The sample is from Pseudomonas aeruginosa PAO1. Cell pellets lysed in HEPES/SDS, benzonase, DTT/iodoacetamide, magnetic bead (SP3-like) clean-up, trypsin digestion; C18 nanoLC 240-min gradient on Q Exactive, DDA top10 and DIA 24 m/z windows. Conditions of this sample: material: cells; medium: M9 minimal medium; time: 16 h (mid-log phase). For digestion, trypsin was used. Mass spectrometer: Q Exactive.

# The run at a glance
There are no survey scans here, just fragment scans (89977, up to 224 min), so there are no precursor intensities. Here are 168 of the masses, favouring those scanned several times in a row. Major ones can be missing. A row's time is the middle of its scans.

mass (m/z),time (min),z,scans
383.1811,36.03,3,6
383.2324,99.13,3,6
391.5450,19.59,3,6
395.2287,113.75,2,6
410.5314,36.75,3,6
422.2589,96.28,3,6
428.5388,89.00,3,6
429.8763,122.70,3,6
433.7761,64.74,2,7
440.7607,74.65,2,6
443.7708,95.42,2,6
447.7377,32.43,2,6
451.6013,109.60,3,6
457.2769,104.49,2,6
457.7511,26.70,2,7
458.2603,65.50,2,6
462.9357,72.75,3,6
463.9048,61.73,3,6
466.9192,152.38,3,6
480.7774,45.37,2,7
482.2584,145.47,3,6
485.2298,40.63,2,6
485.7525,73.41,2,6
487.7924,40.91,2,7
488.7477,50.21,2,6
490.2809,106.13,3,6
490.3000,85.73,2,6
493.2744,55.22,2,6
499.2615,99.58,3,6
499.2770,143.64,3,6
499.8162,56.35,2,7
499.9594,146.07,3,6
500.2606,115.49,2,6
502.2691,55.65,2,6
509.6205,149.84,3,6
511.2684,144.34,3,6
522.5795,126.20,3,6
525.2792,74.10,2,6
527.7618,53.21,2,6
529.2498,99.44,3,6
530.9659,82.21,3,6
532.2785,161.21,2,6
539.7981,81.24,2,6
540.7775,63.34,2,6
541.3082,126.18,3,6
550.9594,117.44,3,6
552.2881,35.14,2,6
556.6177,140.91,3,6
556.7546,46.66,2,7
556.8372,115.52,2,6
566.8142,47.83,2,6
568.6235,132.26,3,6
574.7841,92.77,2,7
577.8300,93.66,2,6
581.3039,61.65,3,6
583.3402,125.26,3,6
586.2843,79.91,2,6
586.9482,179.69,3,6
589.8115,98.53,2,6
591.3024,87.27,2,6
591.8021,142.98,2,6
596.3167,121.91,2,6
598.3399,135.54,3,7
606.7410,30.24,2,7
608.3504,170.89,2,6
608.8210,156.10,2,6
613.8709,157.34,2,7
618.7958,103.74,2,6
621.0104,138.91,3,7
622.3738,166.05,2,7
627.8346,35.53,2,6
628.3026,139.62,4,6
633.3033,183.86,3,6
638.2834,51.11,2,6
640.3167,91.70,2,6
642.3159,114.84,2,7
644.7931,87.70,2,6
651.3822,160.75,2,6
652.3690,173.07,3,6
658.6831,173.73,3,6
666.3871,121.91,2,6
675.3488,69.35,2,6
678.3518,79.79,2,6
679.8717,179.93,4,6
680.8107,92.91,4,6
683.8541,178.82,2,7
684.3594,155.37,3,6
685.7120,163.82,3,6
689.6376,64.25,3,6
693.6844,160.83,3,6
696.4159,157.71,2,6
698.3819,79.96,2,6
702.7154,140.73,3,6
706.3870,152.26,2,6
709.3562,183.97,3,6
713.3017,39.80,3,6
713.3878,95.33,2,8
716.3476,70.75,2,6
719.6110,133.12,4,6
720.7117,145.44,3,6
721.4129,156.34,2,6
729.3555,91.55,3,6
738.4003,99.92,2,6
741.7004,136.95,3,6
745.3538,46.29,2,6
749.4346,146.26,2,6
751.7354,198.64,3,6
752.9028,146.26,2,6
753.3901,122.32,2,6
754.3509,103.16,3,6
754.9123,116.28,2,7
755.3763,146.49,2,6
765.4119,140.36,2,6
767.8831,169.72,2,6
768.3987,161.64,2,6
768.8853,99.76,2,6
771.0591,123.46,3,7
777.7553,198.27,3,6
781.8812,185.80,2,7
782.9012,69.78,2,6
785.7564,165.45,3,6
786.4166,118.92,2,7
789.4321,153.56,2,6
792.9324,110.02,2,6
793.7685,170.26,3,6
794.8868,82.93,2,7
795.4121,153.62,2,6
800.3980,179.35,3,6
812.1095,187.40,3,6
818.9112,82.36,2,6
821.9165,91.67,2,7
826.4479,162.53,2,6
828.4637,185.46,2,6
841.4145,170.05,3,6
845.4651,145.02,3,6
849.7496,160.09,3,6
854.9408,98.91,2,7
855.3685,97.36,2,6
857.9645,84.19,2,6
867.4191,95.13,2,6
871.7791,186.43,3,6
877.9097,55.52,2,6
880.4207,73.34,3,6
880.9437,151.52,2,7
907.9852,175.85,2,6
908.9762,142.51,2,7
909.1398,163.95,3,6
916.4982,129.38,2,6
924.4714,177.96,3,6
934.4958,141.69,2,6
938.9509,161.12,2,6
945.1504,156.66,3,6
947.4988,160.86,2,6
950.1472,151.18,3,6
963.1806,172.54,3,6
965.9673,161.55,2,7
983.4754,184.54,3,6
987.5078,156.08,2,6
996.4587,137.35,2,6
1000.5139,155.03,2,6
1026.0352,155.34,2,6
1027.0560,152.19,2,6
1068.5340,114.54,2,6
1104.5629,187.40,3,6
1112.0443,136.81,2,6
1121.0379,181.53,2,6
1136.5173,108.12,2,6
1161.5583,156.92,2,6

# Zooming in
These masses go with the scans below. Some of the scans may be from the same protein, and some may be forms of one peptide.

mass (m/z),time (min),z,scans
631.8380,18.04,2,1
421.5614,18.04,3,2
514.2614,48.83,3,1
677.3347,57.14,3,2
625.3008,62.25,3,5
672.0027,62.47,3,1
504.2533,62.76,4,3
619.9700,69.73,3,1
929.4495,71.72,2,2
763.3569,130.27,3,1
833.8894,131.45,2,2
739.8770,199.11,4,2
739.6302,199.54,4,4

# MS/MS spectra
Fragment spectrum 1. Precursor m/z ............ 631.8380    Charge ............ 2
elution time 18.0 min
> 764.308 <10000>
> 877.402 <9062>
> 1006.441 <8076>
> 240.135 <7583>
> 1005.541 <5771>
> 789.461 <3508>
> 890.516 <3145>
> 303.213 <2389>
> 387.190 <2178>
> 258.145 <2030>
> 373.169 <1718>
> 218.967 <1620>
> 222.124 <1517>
Candidate: GSLDTSGVKDRK
Confidence: 90%
Peak assignments: y2 +RK 303.21, y7 789.46, y8 +T 890.52, y9 +D 1005.54, b3 +GSL 258.15, b4 +D 373.17, b3-H2O 240.14

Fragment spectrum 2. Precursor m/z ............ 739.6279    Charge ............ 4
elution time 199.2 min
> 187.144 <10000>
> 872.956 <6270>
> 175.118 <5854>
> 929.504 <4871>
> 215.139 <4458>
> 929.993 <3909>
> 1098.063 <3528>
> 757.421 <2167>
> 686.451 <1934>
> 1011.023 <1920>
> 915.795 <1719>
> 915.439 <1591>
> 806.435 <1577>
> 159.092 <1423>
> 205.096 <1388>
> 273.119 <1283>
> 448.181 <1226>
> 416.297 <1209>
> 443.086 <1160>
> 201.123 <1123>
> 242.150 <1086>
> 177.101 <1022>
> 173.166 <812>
Candidate: LTNGFEVSSYIGGEGHNLQEHSVVLIR
Confidence: 90%
Peak assignments: y1 +R 175.12, y6 686.45, y16++ 872.96, y17++ +I 929.50, y18++ +Y 1011.02, y20++ +SS 1098.06, b2 +LT 215.14, a2 187.14, internal GF-CO 177.10, internal GF 205.10, internal LQ 242.15, internal TNG 273.12, internal NGFE 448.18

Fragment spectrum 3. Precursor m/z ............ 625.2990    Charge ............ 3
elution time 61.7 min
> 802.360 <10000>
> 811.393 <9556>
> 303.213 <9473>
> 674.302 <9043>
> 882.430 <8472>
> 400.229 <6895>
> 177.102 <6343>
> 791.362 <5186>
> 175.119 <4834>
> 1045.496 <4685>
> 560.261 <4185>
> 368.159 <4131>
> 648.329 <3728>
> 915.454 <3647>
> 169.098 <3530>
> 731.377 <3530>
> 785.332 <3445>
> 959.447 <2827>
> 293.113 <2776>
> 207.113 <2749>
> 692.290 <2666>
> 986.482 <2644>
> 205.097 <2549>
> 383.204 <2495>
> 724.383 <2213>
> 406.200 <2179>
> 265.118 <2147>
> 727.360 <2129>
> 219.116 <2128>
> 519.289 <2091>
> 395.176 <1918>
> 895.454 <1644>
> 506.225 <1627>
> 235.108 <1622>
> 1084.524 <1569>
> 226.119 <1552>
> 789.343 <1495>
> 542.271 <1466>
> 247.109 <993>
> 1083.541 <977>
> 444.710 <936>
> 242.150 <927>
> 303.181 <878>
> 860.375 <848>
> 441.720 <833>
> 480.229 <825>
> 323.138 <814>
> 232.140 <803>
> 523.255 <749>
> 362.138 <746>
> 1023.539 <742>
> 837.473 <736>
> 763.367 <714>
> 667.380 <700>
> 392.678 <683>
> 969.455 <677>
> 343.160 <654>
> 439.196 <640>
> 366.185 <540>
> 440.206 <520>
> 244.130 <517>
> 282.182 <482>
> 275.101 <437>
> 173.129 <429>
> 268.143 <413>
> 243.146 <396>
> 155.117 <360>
Candidate: M(+15.99)VDKSDVPALQNC(+57.02)PQR
Confidence: 99%
Peak assignments: y1 +R 175.12, y2 +Q 303.18, y3 +P 400.23, y4 +C(+57.02) 560.26, y5 +N 674.30, y6 +Q 802.36, y7 +L 915.45, y8 +A 986.48, y9 +P 1083.54, y9++ 542.27, b2 +M(+15.99)V 247.11, b3 +D 362.14, b6 +KSD 692.29, b7 +V 791.36, b8++ +P 444.71, b9 +A 959.45, b9++ 480.23, y3-NH3 383.20, y6-NH3 785.33, y8-NH3 969.46, b7-CH4SO 727.36, b9-CH4SO 895.45, a2 219.12, a7 763.37, internal PA 169.10, internal PQ 226.12, internal LQ 242.15, internal DK 244.13, internal PAL 282.18

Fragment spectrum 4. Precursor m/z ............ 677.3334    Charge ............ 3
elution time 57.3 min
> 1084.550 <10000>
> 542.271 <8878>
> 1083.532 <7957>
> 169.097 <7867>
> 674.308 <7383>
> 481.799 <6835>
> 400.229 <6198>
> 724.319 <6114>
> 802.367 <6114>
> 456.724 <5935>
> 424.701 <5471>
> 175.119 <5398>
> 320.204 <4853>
Compared with scan 3, the neutral mass is about 156.10 Da heavier. Recurring here: scan 3's y1, y3, y5, y6, y9 and y9++.
Candidate: RM(+15.99)VDKSDVPALQNC(+57.02)PQR
Confidence: 90%
Peak assignments: y1 +R 175.12, y3 +PQ 400.23, y5 +NC(+57.02) 674.31, y6 +Q 802.37, y9 +PAL 1083.53, y9++ 542.27, b7++ 424.70, internal PA 169.10

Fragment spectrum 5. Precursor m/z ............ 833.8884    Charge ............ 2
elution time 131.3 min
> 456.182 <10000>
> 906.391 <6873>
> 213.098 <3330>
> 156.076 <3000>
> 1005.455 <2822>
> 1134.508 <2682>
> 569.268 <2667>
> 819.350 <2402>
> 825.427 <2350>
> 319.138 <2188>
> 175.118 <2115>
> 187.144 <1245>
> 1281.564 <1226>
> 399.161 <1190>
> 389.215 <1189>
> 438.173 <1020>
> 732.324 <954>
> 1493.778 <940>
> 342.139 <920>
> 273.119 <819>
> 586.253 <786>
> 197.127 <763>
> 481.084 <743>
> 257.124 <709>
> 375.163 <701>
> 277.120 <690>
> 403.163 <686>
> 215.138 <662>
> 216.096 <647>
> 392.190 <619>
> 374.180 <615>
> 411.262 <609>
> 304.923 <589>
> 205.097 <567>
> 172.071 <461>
Candidate: LTNGFEVSSYIGGEGH
Confidence: 99%
Peak assignments: y1 +H 156.08, y2 +G 213.10, y3 +E 342.14, y4 +G 399.16, y5 +G 456.18, y6 +I 569.27, y7 +Y 732.32, y8 +S 819.35, y9 +S 906.39, y10 +V 1005.46, y11 +E 1134.51, y12 +F 1281.56, b2 +LT 215.14, y5-H2O 438.17, b2-H2O 197.13, a2 187.14, internal NG 172.07, internal GF 205.10, internal TN 216.10, internal TNG 273.12, internal NGF 319.14

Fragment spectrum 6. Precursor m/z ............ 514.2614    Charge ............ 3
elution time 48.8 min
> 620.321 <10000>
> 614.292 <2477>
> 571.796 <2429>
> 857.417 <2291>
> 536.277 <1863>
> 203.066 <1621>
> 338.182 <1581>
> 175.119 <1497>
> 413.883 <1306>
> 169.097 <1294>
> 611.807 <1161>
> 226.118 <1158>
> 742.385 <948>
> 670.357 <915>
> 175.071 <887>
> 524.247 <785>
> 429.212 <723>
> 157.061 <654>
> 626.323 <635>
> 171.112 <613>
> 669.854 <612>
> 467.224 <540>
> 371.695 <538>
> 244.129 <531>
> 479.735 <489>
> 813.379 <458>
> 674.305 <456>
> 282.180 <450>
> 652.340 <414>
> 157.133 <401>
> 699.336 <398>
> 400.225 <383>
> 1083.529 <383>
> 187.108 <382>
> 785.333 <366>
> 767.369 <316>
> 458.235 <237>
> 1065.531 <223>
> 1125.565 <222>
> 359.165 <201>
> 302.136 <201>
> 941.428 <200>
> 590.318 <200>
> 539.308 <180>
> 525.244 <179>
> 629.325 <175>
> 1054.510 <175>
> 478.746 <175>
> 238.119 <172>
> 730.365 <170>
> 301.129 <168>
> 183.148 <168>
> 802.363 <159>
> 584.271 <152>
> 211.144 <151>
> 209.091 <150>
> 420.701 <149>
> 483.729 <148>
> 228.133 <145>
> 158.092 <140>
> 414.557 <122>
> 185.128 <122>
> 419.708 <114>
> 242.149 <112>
Candidate: SDVPALQNC(+57.02)PQRR
Confidence: 99%
Peak assignments: y1 +R 175.12, y7++ 479.74, y8++ +L 536.28, y9++ +A 571.80, y10++ +P 620.32, y10+++ 413.88, y11++ +V 669.85, b2 +SD 203.07, b3 +V 302.14, y1-NH3 158.09, y4-NH3 539.31, y5-NH3 699.34, y6-NH3 813.38, y7-NH3 941.43, y9-NH3 1125.57, y10-NH3++ 611.81, a2 175.07, internal AL-CO 157.13, internal PA 169.10, internal AL 185.13, internal PQ 226.12, internal LQ 242.15, internal PAL 282.18, y11++ M+1 670.36
Probable co-eluting peptide: AVDKFEYR (2+, m/z 514.26): b2 171.11, y2 338.18, y3 467.22, y4 614.29, y5 742.39, y6 857.42

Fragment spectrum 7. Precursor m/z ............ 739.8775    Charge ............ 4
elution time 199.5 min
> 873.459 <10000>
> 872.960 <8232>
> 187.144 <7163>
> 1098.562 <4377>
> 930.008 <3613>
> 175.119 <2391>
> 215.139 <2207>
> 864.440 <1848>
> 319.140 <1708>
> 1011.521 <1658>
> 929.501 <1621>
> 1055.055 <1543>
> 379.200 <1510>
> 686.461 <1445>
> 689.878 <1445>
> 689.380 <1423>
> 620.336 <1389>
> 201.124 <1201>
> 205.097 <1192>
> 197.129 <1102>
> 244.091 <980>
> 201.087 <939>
Compared with scan 2, the neutral mass is about 1.00 Da heavier. Shared peaks include that scan's b2, y1 and y6. Moved by the same mass, divided by the ion's charge: scan 2's y16++ to 873.46, y17++ to 930.01, y18++ to 1011.52, y20++ to 1098.56.
Candidate: LTNGFEVSSYIGGEGHN(+0.98)LQEHSVVLIR
Confidence: 60%
Other candidates: LTNGFEVSSYIGGEGHNLQ(+0.98)EHSVVLIR (confidence 10%)
The fragments leave the site open.
Peak assignments for the leading candidate: y1 +R 175.12, y6 686.46, y16++ 873.46, y17++ +I 930.01, y17+++ 620.34, y18++ +Y 1011.52, y19++ +S 1055.06, y20++ +S 1098.56, b2 +LT 215.14, y16-H2O++ 864.44, b2-H2O 197.13, a2 187.14, internal GF 205.10

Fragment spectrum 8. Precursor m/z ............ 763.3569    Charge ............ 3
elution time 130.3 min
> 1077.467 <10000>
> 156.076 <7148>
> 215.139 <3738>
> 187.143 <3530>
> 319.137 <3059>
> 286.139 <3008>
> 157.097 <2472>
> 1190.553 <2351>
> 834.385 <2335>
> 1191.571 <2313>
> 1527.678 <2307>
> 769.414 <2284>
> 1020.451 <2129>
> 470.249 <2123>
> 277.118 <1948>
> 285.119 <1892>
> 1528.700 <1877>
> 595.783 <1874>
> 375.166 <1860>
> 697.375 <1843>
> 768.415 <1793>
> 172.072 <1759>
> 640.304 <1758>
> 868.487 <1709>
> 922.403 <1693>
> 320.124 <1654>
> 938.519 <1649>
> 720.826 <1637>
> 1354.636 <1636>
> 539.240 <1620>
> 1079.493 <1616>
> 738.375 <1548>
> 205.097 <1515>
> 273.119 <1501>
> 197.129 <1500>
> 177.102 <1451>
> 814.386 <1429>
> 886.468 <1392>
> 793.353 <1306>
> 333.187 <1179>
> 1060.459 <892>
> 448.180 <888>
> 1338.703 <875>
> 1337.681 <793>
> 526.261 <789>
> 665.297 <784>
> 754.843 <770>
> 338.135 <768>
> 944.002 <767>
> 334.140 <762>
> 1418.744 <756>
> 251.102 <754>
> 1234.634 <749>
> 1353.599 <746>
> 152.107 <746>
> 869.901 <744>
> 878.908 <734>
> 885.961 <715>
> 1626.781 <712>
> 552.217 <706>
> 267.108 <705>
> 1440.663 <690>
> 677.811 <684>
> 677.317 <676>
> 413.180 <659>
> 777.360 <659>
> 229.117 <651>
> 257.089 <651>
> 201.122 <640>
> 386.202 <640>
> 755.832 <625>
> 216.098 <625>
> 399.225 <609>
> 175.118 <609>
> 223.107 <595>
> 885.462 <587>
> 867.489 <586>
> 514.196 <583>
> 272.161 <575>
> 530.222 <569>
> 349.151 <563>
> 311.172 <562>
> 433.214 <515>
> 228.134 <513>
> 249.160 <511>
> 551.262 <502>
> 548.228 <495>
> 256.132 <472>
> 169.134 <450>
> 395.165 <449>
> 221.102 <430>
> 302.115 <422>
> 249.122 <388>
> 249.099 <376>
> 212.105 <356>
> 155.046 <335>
Compared with scan 5, the neutral mass is about 621.29 Da heavier. Shared peaks include that scan's b2 and y1. Moved by the same mass: that scan's y2 to 834.39 (y7 here), y4 to 1020.45 (y9 here), y5 to 1077.47 (y10 here), y6 to 1190.55 (y11 here), y7 to 1353.60 (y12 here).
Candidate: LTNGFEVSSYIGGEGHNLQEH
Confidence: 99%
Peak assignments: y1 +H 156.08, y2 +E 285.12, y3 +Q 413.18, y4 +L 526.26, y5 +N 640.30, y6 +H 777.36, y7 +G 834.39, y9 +GE 1020.45, y10 +G 1077.47, y10++ 539.24, y11 +I 1190.55, y11++ 595.78, y12 +Y 1353.60, y12++ 677.32, y13 +S 1440.66, y13++ 720.83, y14 +S 1527.68, b2 +LT 215.14, b4 +NG 386.20, y2-H2O 267.11, y3-H2O 395.17, y10-NH3 1060.46, y14-NH3++ 755.83, y20-NH3++ 1079.49, b2-H2O 197.13, b3-H2O 311.17, a2 187.14, internal NG 172.07, internal GF-CO 177.10, internal EV-CO 201.12, internal GF 205.10, internal TN 216.10, internal SY-CO 223.11, internal NL 228.13, internal EV 229.12, internal FE-CO 249.12, internal SY 251.10, internal TNG 273.12, internal FE 277.12, internal NGF 319.14, internal SSY-H2O 320.12, internal GFE 334.14, internal SSY 338.14, internal NGFE 448.18

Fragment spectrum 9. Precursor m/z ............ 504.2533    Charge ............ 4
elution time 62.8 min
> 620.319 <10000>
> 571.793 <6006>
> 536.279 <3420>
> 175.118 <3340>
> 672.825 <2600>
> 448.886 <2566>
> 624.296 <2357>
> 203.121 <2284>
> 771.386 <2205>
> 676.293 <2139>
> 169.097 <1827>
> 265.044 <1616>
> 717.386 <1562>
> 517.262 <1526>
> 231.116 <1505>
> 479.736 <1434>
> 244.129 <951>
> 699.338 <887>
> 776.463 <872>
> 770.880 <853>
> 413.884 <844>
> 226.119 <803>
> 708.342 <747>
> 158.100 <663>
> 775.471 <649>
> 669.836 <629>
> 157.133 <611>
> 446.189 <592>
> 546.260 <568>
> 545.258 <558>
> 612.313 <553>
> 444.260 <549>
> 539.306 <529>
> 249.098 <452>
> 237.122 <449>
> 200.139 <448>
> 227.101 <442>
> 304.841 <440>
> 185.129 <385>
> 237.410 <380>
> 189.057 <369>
Relative to scan 6, the neutral mass is about 473.22 Da heavier. Recurring here: that scan's y1, y7++, y8++, y9++, y10++ and y10+++. Shifted by that mass: that scan's b2 to 676.29 (b6 here).
Candidate: MVDKSDVPALQNC(+57.02)PQRR
Confidence: 99%
Peak assignments: y1 +R 175.12, y7++ 479.74, y8++ +L 536.28, y9++ +A 571.79, y10++ +P 620.32, y10+++ 413.88, y13++ +SDV 770.88, b2 +MV 231.12, b6 676.29, y4-NH3 539.31, y5-NH3 699.34, a2 203.12, internal AL-CO 157.13, internal PA 169.10, internal AL 185.13, internal PQ 226.12, internal DK 244.13, internal DKSD 446.19

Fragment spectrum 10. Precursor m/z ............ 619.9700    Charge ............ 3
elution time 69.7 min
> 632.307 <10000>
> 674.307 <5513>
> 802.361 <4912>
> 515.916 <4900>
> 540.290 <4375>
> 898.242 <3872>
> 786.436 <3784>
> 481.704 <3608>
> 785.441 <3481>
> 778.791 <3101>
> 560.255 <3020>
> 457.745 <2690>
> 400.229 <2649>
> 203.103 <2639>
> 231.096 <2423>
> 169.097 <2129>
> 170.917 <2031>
Against scan 3, this peptide measures about 15.99 Da lighter. Recurring here: that scan's y3, y4, y5 and y6.
Candidate: MVDKSDVPALQNC(+57.02)PQR
Confidence: 90%
Peak assignments: y3 +PQR 400.23, y4 +C(+57.02) 560.26, y5 +N 674.31, y6 +Q 802.36

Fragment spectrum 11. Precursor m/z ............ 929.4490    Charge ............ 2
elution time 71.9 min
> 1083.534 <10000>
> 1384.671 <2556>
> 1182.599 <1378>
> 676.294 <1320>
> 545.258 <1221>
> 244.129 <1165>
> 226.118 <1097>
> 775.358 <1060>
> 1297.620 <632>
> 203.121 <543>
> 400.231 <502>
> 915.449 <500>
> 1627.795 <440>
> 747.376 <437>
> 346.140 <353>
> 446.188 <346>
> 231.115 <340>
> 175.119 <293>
Relative to scan 3, the neutral mass is about 15.99 Da lighter. Recurring here: that scan's y1, y3, y7 and y9. Shifted by that mass: that scan's b2 to 231.12, b3 to 346.14, b6 to 676.29, b7 to 775.36.
Candidate: MVDKSDVPALQNC(+57.02)PQR
Confidence: 99%
Peak assignments: y1 +R 175.12, y3 +PQ 400.23, y7 915.45, y9 +PA 1083.53, y10 +V 1182.60, y11 +D 1297.62, y12 +S 1384.67, y14 +DK 1627.80, b2 +MV 231.12, b3 +D 346.14, b6 +KSD 676.29, b7 +V 775.36, a2 203.12, internal PQ 226.12, internal DK 244.13, internal DKSD 446.19

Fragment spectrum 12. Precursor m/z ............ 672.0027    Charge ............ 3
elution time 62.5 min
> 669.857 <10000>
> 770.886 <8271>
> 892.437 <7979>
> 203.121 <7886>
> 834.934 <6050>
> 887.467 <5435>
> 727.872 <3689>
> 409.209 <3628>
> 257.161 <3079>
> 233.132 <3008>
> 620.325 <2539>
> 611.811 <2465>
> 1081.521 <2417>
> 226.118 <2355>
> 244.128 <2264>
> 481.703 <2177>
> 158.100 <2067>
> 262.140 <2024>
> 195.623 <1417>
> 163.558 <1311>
Candidate: MVDKSDVPALQNC(+57.02)PQRR
Confidence: 90%
Peak assignments: y10++ 620.33, y11++ +V 669.86, y13++ +SD 770.89, y14++ +K 834.93, y10-NH3++ 611.81, a2 203.12, internal PQ 226.12, internal DK 244.13

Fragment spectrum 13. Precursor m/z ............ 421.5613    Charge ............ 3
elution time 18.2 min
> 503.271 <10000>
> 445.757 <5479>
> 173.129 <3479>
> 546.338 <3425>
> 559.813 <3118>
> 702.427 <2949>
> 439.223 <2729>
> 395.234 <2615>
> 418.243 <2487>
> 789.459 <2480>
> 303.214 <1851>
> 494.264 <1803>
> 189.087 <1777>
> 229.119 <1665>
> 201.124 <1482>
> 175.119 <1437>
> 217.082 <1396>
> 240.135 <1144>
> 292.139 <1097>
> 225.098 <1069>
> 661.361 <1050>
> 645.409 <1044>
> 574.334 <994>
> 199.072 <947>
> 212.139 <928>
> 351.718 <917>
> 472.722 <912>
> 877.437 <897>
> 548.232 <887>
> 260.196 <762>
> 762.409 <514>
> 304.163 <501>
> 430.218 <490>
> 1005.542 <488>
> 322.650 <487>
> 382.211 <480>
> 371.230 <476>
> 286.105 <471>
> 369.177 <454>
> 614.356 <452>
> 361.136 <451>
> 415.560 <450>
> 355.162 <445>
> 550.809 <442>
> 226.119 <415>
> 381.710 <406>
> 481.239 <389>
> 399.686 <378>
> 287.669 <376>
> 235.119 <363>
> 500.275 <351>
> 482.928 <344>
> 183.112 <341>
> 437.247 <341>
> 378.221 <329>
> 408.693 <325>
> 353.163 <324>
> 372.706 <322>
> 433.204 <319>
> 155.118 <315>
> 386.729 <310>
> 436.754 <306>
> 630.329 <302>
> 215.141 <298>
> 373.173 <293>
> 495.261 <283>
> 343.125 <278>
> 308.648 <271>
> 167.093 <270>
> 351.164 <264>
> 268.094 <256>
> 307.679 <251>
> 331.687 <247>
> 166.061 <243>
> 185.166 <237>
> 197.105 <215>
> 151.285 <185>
The same neutral mass as scan 1, in a different charge state and at about the same time. The peaks in common include scan 1's b4, y2, y7 and y9.
Candidate: GSLDTSGVKDRK
Confidence: 99%
Peak assignments: y2 +RK 303.21, y3 +D 418.24, y4 +K 546.34, y5 +V 645.41, y6 +G 702.43, y6++ 351.72, y7 +S 789.46, y7++ 395.23, y8++ +T 445.76, y9 +D 1005.54, y9++ 503.27, y10++ +L 559.81, b4 373.17, y8-H2O++ 436.75, y8-NH3++ 437.25, y9-H2O++ 494.26, y10-H2O++ 550.81, b3-H2O 240.14, b4-H2O 355.16, precursor-H2O+++ 415.56, internal SL-CO 173.13, internal SL-H2O 183.11, internal TS 189.09, internal DT-H2O 199.07, internal SL 201.12, internal DT 217.08, internal LD 229.12, internal DTSG 361.14

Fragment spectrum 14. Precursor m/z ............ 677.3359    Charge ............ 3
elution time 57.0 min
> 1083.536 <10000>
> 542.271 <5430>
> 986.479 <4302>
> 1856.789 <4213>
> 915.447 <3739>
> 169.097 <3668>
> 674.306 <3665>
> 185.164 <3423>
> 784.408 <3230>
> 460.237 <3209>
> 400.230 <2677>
Same precursor as scan 4 and at about the same time. Shared peaks include scan 4's y3, y5, y9 and y9++.
Candidate: RM(+15.99)VDKSDVPALQNC(+57.02)PQR
Confidence: 90%
Peak assignments: y3 +PQR 400.23, y5 +NC(+57.02) 674.31, y7 +LQ 915.45, y8 +A 986.48, y9 +P 1083.54, y9++ 542.27, internal PA 169.10

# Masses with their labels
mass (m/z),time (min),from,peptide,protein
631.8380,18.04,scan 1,GSLDTSGVKDRK,rpsL
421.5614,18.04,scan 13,GSLDTSGVKDRK,rpsL
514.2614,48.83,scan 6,SDVPALQNC(+57.02)PQRR,rpsL
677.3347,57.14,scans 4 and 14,RM(+15.99)VDKSDVPALQNC(+57.02)PQR,rpsL
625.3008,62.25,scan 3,M(+15.99)VDKSDVPALQNC(+57.02)PQR,rpsL
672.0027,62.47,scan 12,MVDKSDVPALQNC(+57.02)PQRR,rpsL
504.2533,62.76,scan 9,MVDKSDVPALQNC(+57.02)PQRR,rpsL
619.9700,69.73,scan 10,MVDKSDVPALQNC(+57.02)PQR,rpsL
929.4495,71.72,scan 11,MVDKSDVPALQNC(+57.02)PQR,rpsL
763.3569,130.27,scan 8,LTNGFEVSSYIGGEGHNLQEH,rpsL
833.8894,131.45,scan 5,LTNGFEVSSYIGGEGH,rpsL
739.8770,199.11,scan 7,LTNGFEVSSYIGGEGHN(+0.98)LQEHSVVLIR (uncertain),"rpsL, if the peptide is right"
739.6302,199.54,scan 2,LTNGFEVSSYIGGEGHNLQEHSVVLIR,rpsL

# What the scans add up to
- Scans 1, 2, 3, 4, 5, 6, 8, 9, 10, 11, 12, 13 and 14: 8 peptides of Small ribosomal subunit protein uS12 (rpsL, Q9HWD0). These scans cover residues 14-31, 57-83 and 100-111 of its 123 residues. Scan 7 may belong here too.